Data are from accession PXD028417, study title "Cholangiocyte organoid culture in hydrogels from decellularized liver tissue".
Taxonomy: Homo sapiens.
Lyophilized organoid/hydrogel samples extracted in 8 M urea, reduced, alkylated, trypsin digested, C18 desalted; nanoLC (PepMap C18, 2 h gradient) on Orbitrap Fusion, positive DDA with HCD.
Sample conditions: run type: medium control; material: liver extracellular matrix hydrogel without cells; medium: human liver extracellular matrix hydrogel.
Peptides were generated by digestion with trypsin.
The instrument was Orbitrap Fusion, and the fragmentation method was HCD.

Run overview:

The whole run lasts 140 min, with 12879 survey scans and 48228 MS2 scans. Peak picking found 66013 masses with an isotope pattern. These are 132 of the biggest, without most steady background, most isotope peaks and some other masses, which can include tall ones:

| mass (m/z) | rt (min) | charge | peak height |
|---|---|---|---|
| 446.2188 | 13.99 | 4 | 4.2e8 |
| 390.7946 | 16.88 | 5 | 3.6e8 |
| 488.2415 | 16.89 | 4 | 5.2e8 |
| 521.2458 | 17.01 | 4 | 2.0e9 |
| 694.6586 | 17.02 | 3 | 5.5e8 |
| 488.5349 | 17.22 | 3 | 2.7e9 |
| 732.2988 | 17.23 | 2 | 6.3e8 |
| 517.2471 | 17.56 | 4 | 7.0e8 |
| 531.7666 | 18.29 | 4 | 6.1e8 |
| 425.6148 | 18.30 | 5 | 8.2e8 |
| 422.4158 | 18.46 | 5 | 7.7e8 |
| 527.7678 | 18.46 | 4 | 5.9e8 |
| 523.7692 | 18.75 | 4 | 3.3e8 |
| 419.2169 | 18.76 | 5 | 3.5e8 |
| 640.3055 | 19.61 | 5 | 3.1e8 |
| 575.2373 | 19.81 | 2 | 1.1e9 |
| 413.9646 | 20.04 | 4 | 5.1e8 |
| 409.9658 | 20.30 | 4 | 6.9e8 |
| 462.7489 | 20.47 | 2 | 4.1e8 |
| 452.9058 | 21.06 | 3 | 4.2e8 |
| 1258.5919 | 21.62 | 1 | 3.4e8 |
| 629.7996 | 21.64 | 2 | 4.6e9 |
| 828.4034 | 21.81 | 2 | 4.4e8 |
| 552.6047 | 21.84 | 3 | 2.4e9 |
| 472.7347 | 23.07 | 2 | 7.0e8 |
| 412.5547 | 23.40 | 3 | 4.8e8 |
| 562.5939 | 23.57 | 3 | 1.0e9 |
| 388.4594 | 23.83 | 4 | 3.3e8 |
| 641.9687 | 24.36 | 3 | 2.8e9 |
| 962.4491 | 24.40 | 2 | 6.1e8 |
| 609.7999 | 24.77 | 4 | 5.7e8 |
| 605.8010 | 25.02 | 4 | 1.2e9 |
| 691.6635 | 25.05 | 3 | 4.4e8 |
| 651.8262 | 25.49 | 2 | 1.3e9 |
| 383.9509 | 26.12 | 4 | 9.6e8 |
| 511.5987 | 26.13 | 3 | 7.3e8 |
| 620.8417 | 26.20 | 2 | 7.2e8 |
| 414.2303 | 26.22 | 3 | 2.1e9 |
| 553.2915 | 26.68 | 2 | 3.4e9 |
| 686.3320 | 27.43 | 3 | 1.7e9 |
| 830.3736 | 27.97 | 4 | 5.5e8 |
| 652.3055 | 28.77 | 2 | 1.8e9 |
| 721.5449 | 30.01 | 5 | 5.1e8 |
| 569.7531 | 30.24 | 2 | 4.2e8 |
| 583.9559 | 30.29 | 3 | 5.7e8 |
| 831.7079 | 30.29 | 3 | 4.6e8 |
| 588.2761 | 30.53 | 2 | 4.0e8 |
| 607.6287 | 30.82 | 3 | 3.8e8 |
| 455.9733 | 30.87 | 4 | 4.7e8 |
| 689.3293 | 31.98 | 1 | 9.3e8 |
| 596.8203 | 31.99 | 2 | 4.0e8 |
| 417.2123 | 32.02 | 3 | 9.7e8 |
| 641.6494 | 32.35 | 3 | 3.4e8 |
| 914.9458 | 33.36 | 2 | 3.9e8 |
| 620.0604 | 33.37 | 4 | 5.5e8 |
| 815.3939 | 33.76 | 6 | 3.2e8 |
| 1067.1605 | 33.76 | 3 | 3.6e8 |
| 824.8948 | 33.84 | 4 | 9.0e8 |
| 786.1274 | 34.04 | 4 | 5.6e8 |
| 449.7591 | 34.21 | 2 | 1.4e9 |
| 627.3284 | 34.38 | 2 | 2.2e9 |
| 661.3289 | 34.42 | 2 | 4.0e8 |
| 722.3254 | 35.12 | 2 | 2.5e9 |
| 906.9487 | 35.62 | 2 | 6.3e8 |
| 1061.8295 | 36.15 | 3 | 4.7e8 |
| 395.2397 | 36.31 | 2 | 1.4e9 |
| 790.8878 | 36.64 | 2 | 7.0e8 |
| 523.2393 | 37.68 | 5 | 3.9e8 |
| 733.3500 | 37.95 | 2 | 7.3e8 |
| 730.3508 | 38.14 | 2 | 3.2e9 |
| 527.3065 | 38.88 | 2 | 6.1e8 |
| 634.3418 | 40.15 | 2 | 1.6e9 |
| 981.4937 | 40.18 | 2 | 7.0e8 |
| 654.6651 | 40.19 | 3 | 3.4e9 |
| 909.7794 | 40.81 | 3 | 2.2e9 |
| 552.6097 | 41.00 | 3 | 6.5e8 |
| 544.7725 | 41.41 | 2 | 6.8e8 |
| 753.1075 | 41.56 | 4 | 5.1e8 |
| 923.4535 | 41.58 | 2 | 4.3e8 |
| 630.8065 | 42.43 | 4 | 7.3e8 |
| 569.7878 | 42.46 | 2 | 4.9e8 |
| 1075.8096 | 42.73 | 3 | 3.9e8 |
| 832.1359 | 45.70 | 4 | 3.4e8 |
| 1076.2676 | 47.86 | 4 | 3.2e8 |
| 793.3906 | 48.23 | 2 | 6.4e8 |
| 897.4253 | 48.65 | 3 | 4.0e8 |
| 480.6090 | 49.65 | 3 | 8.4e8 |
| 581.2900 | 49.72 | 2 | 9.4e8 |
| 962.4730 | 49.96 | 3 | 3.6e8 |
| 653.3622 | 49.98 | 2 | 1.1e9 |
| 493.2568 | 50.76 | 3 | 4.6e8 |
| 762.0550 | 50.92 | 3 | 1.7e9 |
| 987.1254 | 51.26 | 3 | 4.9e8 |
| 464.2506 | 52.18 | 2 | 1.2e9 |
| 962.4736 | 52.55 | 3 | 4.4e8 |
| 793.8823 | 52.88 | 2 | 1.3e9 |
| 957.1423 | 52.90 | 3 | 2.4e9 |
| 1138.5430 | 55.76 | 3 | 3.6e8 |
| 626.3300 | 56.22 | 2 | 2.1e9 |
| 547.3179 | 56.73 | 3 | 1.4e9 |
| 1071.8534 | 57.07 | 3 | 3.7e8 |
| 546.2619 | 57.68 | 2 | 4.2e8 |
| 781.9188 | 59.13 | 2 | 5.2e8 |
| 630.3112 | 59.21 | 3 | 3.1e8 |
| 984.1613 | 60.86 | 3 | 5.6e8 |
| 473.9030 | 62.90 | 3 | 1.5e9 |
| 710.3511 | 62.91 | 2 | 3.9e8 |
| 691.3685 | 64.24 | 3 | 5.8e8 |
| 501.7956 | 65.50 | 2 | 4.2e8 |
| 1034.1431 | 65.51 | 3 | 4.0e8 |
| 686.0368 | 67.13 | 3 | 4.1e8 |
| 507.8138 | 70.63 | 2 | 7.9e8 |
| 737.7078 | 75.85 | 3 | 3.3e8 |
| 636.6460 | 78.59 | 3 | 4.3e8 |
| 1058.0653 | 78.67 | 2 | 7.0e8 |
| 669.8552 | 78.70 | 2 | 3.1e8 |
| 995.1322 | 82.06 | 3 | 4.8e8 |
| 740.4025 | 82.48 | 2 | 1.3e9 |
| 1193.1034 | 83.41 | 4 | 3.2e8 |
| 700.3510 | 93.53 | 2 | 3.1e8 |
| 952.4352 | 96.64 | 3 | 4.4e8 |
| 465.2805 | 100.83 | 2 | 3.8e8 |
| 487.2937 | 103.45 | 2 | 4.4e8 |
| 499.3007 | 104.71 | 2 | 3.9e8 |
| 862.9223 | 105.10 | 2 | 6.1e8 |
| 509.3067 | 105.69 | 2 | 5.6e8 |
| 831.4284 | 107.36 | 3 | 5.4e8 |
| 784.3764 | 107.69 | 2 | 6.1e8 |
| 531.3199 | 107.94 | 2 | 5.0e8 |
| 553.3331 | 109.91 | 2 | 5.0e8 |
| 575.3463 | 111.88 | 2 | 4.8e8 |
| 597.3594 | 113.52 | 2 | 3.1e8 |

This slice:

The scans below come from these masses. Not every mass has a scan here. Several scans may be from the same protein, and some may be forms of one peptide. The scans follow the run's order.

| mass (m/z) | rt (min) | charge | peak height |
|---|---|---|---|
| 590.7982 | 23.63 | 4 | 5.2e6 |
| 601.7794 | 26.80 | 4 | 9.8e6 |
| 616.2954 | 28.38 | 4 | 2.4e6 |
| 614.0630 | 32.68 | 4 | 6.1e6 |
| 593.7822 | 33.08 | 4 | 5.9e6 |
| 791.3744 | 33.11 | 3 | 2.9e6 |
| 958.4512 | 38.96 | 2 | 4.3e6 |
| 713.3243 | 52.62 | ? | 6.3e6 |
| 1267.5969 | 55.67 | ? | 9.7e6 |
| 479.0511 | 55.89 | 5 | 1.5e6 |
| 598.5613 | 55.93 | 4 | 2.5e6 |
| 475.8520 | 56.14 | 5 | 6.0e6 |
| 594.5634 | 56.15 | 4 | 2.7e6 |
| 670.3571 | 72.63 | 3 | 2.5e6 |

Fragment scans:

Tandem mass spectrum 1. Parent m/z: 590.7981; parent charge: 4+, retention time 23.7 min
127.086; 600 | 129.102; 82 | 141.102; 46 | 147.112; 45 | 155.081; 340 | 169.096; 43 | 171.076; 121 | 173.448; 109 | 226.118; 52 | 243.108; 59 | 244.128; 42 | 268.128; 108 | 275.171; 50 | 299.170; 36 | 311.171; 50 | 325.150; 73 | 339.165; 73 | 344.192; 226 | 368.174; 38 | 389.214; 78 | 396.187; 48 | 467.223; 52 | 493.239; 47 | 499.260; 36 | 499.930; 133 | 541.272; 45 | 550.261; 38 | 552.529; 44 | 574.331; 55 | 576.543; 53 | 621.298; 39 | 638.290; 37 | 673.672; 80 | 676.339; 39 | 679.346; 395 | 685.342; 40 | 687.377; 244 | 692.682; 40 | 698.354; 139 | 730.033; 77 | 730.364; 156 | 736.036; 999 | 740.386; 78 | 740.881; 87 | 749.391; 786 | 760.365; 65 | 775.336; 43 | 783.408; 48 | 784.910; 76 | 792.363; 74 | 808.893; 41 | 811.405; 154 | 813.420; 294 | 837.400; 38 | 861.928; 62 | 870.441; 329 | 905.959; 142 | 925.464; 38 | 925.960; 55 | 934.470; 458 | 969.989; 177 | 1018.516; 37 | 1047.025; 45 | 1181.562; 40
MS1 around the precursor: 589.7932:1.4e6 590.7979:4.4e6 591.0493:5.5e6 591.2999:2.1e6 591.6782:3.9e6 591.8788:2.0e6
Best match: GPP(+15.99)GPAGANGAP(+15.99)GLRGGAGEP(+15.99)GKNGAK
Posterior probability: 0.70
Alternative assignments: none
Labelled peaks:
mz,ion
127.09,a2
129.10,y1-18
141.10,internal PA-28
147.11,y1
155.08,b2
169.10,internal PA
171.08,internal P(+15.99)G
226.12,internal GPA
243.11,internal GAN
268.13,b3
275.17,y3
299.17,internal P(+15.99)GK
325.15,b4
339.17,internal P(+15.99)GPA
344.19,y7^2+
389.21,y4
396.19,internal P(+15.99)GPAG
467.22,internal P(+15.99)GPAGA
493.24,b6
499.93,y16^3+
541.27,internal P(+15.99)GKNGA
550.26,b7
574.33,y6
576.54,y26^4+
621.30,b8
679.35,y23^3+
687.38,y7
698.35,y24^3+
736.04,y25^3+
740.39,y16-18^2+
740.88,y16-17^2+
749.39,y16^2+
775.34,b10-17
784.91,y17^2+
792.36,b10
813.42,y18^2+
837.40,b20^2+
861.93,y19-17^2+
870.44,y19^2+
905.96,y20^2+
925.46,y21-18^2+
925.96,y21-17^2+
934.47,y21^2+
969.99,y22^2+
1018.52,y23^2+
1047.03,y24^2+

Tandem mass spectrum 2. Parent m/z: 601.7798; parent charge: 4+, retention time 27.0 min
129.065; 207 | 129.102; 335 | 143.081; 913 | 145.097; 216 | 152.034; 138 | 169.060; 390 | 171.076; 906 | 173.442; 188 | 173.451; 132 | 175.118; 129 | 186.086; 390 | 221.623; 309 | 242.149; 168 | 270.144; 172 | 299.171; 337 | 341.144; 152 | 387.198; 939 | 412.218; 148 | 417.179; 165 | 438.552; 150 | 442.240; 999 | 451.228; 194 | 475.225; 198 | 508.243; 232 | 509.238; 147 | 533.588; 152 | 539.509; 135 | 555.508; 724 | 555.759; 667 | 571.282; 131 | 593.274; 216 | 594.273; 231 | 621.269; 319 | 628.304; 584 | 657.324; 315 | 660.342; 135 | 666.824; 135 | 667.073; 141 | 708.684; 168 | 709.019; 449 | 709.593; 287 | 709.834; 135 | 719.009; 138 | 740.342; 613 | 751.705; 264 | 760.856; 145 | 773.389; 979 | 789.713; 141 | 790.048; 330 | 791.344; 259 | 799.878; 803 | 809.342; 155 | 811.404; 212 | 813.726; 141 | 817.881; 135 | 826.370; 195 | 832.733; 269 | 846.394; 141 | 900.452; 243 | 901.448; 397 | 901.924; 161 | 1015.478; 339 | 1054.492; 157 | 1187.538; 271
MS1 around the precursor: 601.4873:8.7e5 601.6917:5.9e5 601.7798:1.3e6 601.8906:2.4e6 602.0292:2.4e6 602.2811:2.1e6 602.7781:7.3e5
Best match: GQP(+15.99)GVM(+15.99)GFP(+15.99)GP(+15.99)KGNDGAP(+15.99)GKNGER
Posterior probability: 0.40
Alternative assignments: none
Labelled peaks:
mz,ion
169.06,b2-17
175.12,y1
186.09,b2
270.14,internal P(+15.99)GV
299.17,internal GP(+15.99)K
387.20,y7^2+
412.22,internal P(+15.99)GP(+15.99)K
417.18,internal P(+15.99)GVM(+15.99)
451.23,y9^2+
475.23,y4
533.59,y16^3+
555.51,y22^4+
555.76,y22^4+ isotope
594.27,y12^2+
621.27,internal P(+15.99)GVM(+15.99)GF
660.34,y6
740.34,y22^3+
773.39,y7
799.88,y16^2+
901.45,y9
901.92,y18^2+
1187.54,y12

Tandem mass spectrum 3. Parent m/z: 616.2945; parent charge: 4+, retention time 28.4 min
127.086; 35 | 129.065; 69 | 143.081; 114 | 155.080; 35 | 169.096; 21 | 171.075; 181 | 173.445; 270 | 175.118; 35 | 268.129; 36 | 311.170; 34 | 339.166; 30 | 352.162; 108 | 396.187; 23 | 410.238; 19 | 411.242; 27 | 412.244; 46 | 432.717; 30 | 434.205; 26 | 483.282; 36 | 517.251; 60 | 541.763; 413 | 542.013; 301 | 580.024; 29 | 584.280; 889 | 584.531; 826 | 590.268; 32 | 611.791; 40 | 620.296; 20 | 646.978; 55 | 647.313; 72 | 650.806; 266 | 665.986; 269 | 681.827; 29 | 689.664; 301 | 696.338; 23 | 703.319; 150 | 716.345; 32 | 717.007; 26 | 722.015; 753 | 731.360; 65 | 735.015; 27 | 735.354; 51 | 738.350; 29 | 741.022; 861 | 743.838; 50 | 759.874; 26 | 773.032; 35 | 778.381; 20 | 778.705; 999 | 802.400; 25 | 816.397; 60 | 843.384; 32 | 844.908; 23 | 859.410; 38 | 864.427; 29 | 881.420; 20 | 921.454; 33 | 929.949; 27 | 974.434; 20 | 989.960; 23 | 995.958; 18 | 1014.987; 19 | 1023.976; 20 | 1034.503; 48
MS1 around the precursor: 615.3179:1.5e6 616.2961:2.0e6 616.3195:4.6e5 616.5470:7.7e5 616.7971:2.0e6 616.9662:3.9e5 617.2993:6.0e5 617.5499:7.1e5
Best match: GAP(+15.99)GPAGPRGAAGEP(+15.99)GRDGVP(+15.99)GGP(+15.99)GMR
Posterior probability: 0.60
Alternative assignments: GAP(+15.99)GPAGPRGAAGEP(+15.99)GRDGVP(+15.99)GGPGM(+15.99)R (0.05)
Too few site-determining ions to place the modification firmly.
Labelled peaks for the leading candidate:
mz,ion
127.09,internal GP-28
129.07,b2
143.08,internal AA
155.08,internal GP
169.10,internal PA
171.08,internal P(+15.99)G
175.12,y1
268.13,internal P(+15.99)GP
339.17,internal AP(+15.99)GP
352.16,y7^2+
396.19,b5
434.21,y13^3+
584.28,y25^4+
584.53,y25^4+ isotope
590.27,y6
611.79,prec-18^4+
646.98,y20^3+
647.31,y20^3+ isotope
650.81,y13^2+
665.99,y21^3+
689.66,y22^3+
703.32,y7
722.02,y23^3+
741.02,y24^3+
743.84,y15^2+
778.71,y25^3+
843.38,y18^2+
859.41,y9
974.43,y10
989.96,y21-17^2+

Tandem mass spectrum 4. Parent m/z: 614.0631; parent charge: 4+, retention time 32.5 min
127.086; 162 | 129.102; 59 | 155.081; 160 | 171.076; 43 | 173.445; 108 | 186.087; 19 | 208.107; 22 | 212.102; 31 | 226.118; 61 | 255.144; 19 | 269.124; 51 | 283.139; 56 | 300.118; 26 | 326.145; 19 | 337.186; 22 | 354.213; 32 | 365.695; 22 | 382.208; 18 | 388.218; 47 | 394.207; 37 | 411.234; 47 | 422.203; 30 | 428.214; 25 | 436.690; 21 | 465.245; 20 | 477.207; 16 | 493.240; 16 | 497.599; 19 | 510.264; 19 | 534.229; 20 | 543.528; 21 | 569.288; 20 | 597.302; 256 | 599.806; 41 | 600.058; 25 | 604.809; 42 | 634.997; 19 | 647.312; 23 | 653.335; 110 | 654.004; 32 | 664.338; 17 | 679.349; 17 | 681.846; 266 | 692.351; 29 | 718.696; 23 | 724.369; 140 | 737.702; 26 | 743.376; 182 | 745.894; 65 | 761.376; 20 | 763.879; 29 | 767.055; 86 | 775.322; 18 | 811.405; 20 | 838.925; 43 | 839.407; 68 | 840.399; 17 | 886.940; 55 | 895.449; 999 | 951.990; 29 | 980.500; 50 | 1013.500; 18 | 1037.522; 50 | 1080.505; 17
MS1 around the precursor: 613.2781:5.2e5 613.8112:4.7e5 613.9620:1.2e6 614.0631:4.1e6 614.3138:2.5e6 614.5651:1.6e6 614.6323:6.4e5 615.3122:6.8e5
Best match: GPAGPNGIP(+15.99)GEKGPAGERGAP(+15.99)GPAGPR
Posterior probability: 0.70
Alternative assignments: none
Labelled peaks:
mz,ion
127.09,a2
155.08,b2
171.08,internal P(+15.99)G
208.11,b3-18
212.10,internal PN
226.12,b3
255.14,y2-17
269.12,internal GPN
283.14,b4
300.12,internal P(+15.99)GE
326.15,internal GPNG
354.21,internal KGPA
382.21,internal PNGI
428.21,internal P(+15.99)GEK
477.21,b6-17
493.24,internal P(+15.99)GPAGP
497.60,y16^3+
534.23,b7-17
569.29,y12^2+
597.30,y19^3+
599.81,y26^4+
600.06,y26^4+ isotope
604.81,y13^2+
635.00,y20^3+
647.31,b8-17
653.34,y14^2+
654.00,y21^3+
664.34,b8
681.85,y15^2+
724.37,y23^3+
743.38,y24^3+
745.89,y16^2+
767.06,y25^3+
838.93,y18^2+
886.94,y19-17^2+
895.45,y19^2+
951.99,y20^2+
980.50,y21^2+
1037.52,y22^2+

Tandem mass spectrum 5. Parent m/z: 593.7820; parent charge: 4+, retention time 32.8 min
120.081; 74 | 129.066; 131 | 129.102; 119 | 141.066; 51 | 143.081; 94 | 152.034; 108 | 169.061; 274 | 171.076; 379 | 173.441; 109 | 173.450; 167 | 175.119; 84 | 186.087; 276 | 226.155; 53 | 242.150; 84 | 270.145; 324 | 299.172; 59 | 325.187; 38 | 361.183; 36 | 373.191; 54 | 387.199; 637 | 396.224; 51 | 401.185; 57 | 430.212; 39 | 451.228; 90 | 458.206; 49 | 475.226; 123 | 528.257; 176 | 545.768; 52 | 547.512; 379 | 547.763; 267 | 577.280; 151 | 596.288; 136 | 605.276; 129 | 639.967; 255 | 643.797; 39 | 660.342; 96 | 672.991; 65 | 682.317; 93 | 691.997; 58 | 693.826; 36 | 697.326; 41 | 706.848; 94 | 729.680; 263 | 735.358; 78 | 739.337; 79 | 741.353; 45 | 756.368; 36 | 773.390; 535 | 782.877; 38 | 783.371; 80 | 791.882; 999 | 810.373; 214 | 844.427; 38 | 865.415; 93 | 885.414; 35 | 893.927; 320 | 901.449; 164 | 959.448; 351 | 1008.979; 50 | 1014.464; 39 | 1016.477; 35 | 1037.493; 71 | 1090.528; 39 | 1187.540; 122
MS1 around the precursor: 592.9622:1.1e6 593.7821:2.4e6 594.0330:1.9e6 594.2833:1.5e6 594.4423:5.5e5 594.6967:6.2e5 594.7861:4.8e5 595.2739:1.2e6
Best match: GQP(+15.99)GVMGFP(+15.99)GPKGNDGAP(+15.99)GKNGER
Posterior probability: 0.90
Alternative assignments: none
Labelled peaks:
mz,ion
120.08,Imm-F
129.07,internal GA
143.08,internal P(+15.99)G-28
169.06,b2-17
171.08,internal P(+15.99)G
175.12,y1
186.09,b2
226.16,internal PK
270.15,internal P(+15.99)GV
299.17,internal P(+15.99)GK
361.18,y3
387.20,y7^2+
396.22,internal P(+15.99)GPK
401.19,internal P(+15.99)GVM
451.23,y9^2+
458.21,internal P(+15.99)GVMG
475.23,y4
528.26,y16^3+
547.51,y22^4+
547.76,y22^4+ isotope
577.28,y17^3+
596.29,y18^3+
605.28,internal P(+15.99)GVMGF
639.97,y19^3+
660.34,y6
672.99,y20^3+
692.00,y21^3+
706.85,y14^2+
729.68,y22^3+
735.36,y15^2+
756.37,y7-17
773.39,y7
782.88,y16-18^2+
783.37,y16-17^2+
791.88,y16^2+
844.43,y8
865.42,y17^2+
893.93,y18^2+
901.45,y9
959.45,y19^2+
1008.98,y20^2+
1016.48,y10
1037.49,y21^2+
1187.54,y12

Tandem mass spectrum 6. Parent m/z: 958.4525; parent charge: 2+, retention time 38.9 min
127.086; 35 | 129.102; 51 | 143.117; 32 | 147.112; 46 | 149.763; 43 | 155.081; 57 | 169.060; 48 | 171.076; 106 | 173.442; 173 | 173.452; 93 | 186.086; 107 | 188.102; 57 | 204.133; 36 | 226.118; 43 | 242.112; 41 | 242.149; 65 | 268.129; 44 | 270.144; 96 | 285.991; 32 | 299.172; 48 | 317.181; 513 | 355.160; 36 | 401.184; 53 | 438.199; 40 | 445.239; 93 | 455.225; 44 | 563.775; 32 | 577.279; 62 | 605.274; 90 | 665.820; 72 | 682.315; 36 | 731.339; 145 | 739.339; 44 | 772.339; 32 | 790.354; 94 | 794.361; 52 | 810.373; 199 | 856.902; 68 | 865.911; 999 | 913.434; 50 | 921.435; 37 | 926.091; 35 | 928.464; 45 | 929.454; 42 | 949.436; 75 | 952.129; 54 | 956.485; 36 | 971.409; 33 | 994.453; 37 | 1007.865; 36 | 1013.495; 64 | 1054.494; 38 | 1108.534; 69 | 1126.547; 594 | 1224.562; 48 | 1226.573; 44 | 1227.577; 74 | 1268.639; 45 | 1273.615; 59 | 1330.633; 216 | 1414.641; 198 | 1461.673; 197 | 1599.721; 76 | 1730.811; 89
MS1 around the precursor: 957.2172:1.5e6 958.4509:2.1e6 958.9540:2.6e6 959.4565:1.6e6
Compared with scan 5, this peptide measures about 456.21 Da lighter. Recurring here: scan 5's b2. Moved by the same mass, divided by the ion's charge: that scan's y6 to 204.13 (y2 here), y7 to 317.18 (y3 here), y9 to 445.24 (y5 here), y12 to 731.34 (y8 here), y16^2+ to 563.78 (y12^2+ here).
Best match: GQP(+15.99)GVMGFP(+15.99)GPKGNDGAP(+15.99)GK
Posterior probability: 0.70
Alternative assignments: none
Labelled peaks:
mz,ion
127.09,internal GP-28
129.10,y1-18
147.11,y1
155.08,internal GP
169.06,b2-17
171.08,internal P(+15.99)G
186.09,b2
204.13,y2
242.11,internal QP(+15.99)
268.13,internal P(+15.99)GP
270.14,internal P(+15.99)GV
299.17,y3-18
317.18,y3
401.18,internal P(+15.99)GVM
438.20,b5-17
445.24,y5
455.23,b5
563.78,y12^2+
605.27,internal P(+15.99)GVMGF
665.82,y14^2+
731.34,y8
772.34,b8-18
790.35,b8
865.91,y18^2+
921.44,y19-17^2+
949.44,prec-18^2+
956.49,y10
1013.50,y11
1108.53,y12-18
1126.55,y12
1273.62,y13
1330.63,y14
1461.67,y15
1599.72,b17
1730.81,y18

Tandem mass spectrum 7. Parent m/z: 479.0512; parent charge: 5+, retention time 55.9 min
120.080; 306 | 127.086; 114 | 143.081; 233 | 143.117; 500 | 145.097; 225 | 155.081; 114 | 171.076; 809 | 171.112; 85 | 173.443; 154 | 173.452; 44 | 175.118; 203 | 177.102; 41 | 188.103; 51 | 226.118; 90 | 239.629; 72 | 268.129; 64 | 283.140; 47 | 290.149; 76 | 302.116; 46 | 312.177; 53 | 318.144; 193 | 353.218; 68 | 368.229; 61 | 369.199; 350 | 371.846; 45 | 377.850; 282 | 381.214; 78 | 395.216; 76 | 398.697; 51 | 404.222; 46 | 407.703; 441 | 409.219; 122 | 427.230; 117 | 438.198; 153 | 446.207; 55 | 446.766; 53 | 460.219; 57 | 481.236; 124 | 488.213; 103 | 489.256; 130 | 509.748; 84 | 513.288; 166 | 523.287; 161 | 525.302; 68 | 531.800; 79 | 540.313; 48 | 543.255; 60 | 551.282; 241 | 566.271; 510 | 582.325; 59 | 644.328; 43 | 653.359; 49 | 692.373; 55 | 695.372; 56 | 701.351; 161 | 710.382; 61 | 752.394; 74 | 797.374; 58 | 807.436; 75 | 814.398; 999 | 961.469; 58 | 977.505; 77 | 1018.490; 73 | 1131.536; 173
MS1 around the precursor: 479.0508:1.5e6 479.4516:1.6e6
Best match: GLP(+15.99)GPP(+15.99)GIKGP(+15.99)AGIP(+15.99)GFP(+15.99)GM(+15.99)KGHR
Posterior probability: 0.55
Alternative assignments: GLP(+15.99)GP(+15.99)P(+15.99)GIKGPAGIP(+15.99)GFP(+15.99)GM(+15.99)KGHR (0.10)
Too few site-determining ions to place the modification firmly.
Labelled peaks for the leading candidate:
mz,ion
120.08,Imm-F
127.09,internal GP-28
143.08,internal P(+15.99)G-28
143.12,a2
155.08,internal GP
171.08,internal P(+15.99)G
171.11,b2
175.12,y1
268.13,internal P(+15.99)GP
312.18,y2
318.14,internal P(+15.99)GF
369.20,y3
377.85,y10^3+
381.21,internal LP(+15.99)GP
407.70,y7^2+
438.20,internal P(+15.99)GPP(+15.99)G
446.21,internal P(+15.99)GM(+15.99)K
481.24,y8^2+
488.21,internal P(+15.99)GFP(+15.99)G
509.75,y9^2+
523.29,a6
551.28,b6
566.27,y10^2+
582.33,internal P(+15.99)GIKGP(+15.99)
644.33,y5
701.35,y6
797.37,y7-17
814.40,y7
961.47,y8
977.51,y19^2+
1018.49,y9
1131.54,y10

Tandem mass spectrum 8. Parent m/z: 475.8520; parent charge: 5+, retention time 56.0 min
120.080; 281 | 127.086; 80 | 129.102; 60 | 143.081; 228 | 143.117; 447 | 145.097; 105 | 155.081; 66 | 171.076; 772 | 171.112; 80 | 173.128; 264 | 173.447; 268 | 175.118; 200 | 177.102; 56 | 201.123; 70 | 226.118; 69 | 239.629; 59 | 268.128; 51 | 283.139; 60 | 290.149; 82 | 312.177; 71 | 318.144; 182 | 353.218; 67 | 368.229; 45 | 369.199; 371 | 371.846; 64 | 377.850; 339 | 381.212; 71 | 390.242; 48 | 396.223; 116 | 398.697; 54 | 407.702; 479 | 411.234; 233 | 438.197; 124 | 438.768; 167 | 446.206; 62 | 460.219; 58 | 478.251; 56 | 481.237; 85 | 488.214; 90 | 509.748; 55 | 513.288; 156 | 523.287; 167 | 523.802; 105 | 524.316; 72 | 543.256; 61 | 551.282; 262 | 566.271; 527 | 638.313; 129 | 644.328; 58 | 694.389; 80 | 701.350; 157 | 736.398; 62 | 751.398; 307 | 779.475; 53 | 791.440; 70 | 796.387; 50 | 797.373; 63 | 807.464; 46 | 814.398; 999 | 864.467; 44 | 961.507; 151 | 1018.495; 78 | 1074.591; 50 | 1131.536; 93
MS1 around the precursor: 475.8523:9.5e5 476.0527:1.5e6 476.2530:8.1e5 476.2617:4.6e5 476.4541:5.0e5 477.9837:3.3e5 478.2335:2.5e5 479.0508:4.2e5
Best match: GLP(+15.99)GPP(+15.99)GIKGPAGIP(+15.99)GFP(+15.99)GM(+15.99)KGHR
Posterior probability: 0.35
Alternative assignments: GLP(+15.99)GP(+15.99)PGIKGPAGIP(+15.99)GFP(+15.99)GM(+15.99)KGHR (0.30)
Too few site-determining ions to place the modification firmly.
Labelled peaks for the leading candidate:
mz,ion
120.08,Imm-F
127.09,internal GP-28
143.08,internal P(+15.99)G-28
143.12,a2
155.08,internal GP
171.08,internal P(+15.99)G
171.11,b2
175.12,y1
226.12,internal GPA
268.13,internal P(+15.99)GP
283.14,internal GPAG
312.18,y2
318.14,internal P(+15.99)GF
369.20,y3
377.85,y10^3+
381.21,internal LP(+15.99)GP
407.70,y7^2+
438.20,internal P(+15.99)GPP(+15.99)G
446.21,internal P(+15.99)GM(+15.99)K
481.24,y8^2+
488.21,internal P(+15.99)GFP(+15.99)G
509.75,y9^2+
523.29,a6
551.28,b6
566.27,y10^2+
644.33,y5
701.35,y6
797.37,y7-17
814.40,y7
1018.50,y9
1074.59,b12
1131.54,y10

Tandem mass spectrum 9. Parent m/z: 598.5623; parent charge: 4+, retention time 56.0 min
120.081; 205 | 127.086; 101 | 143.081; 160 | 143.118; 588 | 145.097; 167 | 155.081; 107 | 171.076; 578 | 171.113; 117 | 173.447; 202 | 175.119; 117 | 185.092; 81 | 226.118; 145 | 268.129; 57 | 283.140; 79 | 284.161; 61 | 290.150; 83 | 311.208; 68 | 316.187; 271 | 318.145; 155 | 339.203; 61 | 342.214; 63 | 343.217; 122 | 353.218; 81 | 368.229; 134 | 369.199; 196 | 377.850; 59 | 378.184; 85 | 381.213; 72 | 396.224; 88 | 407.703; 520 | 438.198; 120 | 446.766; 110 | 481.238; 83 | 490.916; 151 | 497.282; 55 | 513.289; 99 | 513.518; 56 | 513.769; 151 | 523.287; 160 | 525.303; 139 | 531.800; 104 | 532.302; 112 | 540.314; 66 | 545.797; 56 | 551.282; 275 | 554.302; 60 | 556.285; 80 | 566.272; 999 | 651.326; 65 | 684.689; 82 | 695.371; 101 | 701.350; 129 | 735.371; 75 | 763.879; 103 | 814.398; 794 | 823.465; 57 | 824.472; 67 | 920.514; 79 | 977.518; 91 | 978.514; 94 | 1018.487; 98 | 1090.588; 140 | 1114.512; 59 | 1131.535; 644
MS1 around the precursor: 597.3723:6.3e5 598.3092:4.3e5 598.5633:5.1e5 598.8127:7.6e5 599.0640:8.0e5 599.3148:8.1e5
Best match: GLP(+15.99)GP(+15.99)P(+15.99)GIKGPAGIP(+15.99)GFP(+15.99)GM(+15.99)KGHR
Posterior probability: 0.70
Alternative assignments: none
Labelled peaks:
mz,ion
120.08,Imm-F
127.09,internal GP-28
143.08,internal P(+15.99)G-28
143.12,a2
155.08,internal GP
171.08,internal P(+15.99)G
171.11,b2
175.12,y1
226.12,internal GPA
283.14,internal GPAG
284.16,b3
318.15,internal P(+15.99)GF
339.20,internal PAGI
369.20,y3
377.85,y10^3+
407.70,y7^2+
481.24,y8^2+
525.30,internal P(+15.99)P(+15.99)GIK
545.80,b12^2+
566.27,y10^2+
651.33,y12^2+
701.35,y6
735.37,y14^2+
763.88,y15^2+
814.40,y7
1018.49,y9
1090.59,b12
1114.51,y10-17
1131.54,y10

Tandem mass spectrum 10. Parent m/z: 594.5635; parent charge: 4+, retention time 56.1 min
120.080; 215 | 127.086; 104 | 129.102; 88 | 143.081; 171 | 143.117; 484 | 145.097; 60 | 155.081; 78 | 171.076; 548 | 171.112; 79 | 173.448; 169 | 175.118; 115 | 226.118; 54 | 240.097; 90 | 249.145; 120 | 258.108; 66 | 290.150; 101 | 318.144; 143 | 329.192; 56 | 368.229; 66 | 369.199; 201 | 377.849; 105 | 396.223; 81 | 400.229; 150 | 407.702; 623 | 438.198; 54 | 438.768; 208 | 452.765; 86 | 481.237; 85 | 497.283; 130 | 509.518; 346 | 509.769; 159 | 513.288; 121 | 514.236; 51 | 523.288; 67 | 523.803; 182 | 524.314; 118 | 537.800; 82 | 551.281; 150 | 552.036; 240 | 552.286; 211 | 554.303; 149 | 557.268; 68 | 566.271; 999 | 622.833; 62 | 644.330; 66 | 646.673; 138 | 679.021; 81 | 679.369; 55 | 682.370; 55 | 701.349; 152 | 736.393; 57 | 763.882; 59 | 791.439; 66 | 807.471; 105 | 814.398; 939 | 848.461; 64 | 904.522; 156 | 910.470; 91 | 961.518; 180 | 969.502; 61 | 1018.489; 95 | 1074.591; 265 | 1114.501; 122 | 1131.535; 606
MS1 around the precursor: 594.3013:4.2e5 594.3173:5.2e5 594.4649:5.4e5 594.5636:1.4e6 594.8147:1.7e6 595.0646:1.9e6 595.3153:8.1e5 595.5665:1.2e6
Best match: GLP(+15.99)GPP(+15.99)GIKGPAGIP(+15.99)GFP(+15.99)GM(+15.99)KGHR
Posterior probability: 0.65
Alternative assignments: none
Labelled peaks:
mz,ion
120.08,Imm-F
127.09,internal GP-28
143.08,internal P(+15.99)G-28
143.12,a2
155.08,internal GP
171.08,internal P(+15.99)G
171.11,b2
175.12,y1
226.12,internal GPA
318.14,internal P(+15.99)GF
369.20,y3
377.85,y10^3+
407.70,y7^2+
438.20,internal P(+15.99)GPP(+15.99)G
481.24,y8^2+
523.29,a6
537.80,b12^2+
551.28,b6
552.04,y22^4+
552.29,y16^3+
566.27,y10^2+
644.33,y5
646.67,y19^3+
679.02,y20^3+
679.37,b15^2+
701.35,y6
763.88,y15^2+
814.40,y7
969.50,y19^2+
1018.49,y9
1074.59,b12
1114.50,y10-17
1131.54,y10

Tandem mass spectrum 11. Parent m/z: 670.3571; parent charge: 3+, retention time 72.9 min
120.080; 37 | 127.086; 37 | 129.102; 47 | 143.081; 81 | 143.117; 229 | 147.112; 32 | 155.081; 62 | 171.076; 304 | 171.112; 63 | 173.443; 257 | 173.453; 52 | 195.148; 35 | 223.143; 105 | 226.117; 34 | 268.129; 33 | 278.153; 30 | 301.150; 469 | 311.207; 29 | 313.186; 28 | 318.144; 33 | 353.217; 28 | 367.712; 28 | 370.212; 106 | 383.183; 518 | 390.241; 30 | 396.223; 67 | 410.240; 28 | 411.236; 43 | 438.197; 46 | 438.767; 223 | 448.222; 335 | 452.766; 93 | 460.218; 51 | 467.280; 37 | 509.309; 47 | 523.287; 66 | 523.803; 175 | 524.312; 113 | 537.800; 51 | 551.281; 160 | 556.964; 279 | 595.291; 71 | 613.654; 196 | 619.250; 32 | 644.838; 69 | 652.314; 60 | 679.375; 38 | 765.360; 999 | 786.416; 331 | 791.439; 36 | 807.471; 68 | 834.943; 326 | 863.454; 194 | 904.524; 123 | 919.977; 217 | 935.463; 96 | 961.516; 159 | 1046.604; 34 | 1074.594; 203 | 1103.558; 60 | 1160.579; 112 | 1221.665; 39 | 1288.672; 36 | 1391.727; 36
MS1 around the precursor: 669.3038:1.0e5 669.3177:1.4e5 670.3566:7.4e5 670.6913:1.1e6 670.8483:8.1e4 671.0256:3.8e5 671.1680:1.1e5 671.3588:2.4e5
Best match: GLP(+15.99)GPP(+15.99)GIKGPAGIP(+15.99)GFP(+15.99)GMK
Posterior probability: 0.75
Alternative assignments: none
Labelled peaks:
mz,ion
120.08,Imm-F
127.09,internal GP-28
129.10,y1-18
143.08,internal P(+15.99)G-28
143.12,a2
147.11,y1
155.08,internal GP
171.08,internal P(+15.99)G
171.11,b2
226.12,internal GPA
268.13,internal P(+15.99)GP
278.15,y2
318.14,y3-17
383.18,y7^2+
438.20,internal P(+15.99)GPP(+15.99)G
448.22,y4
509.31,internal PP(+15.99)GIK
523.29,a6
537.80,b12^2+
551.28,b6
595.29,y5
613.65,y19^3+
619.25,internal P(+15.99)GFP(+15.99)GM
644.84,y13^2+
652.31,y6
679.38,b15^2+
765.36,y7
786.42,y16^2+
834.94,y17^2+
863.45,y18^2+
919.98,y19^2+
935.46,y9
1046.60,a12
1074.59,b12
1103.56,y11
1160.58,y12
1288.67,y13

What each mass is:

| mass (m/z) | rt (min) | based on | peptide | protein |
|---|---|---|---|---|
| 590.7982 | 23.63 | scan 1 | GPP(+15.99)GPAGANGAP(+15.99)GLRGGAGEP(+15.99)GKNGAK (uncertain) | COL3A1, if the peptide is right |
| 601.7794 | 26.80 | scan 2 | GQP(+15.99)GVM(+15.99)GFP(+15.99)GP(+15.99)KGNDGAP(+15.99)GKNGER (only a guess) | COL3A1, if the peptide is right |
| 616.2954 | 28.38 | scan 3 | GAP(+15.99)GPAGPRGAAGEP(+15.99)GRDGVP(+15.99)GGP(+15.99)GMR (uncertain) | COL3A1, if the peptide is right |
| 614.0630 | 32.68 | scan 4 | GPAGPNGIP(+15.99)GEKGPAGERGAP(+15.99)GPAGPR (uncertain) | COL3A1, if the peptide is right |
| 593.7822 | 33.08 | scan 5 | GQP(+15.99)GVMGFP(+15.99)GPKGNDGAP(+15.99)GKNGER | COL3A1 |
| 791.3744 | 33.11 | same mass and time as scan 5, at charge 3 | GQP(+15.99)GVMGFP(+15.99)GPKGNDGAP(+15.99)GKNGER | COL3A1 |
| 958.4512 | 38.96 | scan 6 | GQP(+15.99)GVMGFP(+15.99)GPKGNDGAP(+15.99)GK (uncertain) | COL3A1, if the peptide is right |
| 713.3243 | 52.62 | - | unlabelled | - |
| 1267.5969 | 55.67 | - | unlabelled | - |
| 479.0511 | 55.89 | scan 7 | GLP(+15.99)GPP(+15.99)GIKGP(+15.99)AGIP(+15.99)GFP(+15.99)GM(+15.99)KGHR (uncertain) | COL3A1, if the peptide is right |
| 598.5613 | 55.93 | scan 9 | GLP(+15.99)GP(+15.99)P(+15.99)GIKGPAGIP(+15.99)GFP(+15.99)GM(+15.99)KGHR (uncertain) | COL3A1, if the peptide is right |
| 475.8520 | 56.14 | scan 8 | GLP(+15.99)GPP(+15.99)GIKGPAGIP(+15.99)GFP(+15.99)GM(+15.99)KGHR (only a guess) | COL3A1, if the peptide is right |
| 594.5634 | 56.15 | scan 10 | GLP(+15.99)GPP(+15.99)GIKGPAGIP(+15.99)GFP(+15.99)GM(+15.99)KGHR (uncertain) | COL3A1, if the peptide is right |
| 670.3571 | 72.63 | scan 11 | GLP(+15.99)GPP(+15.99)GIKGPAGIP(+15.99)GFP(+15.99)GMK (uncertain) | COL3A1, if the peptide is right |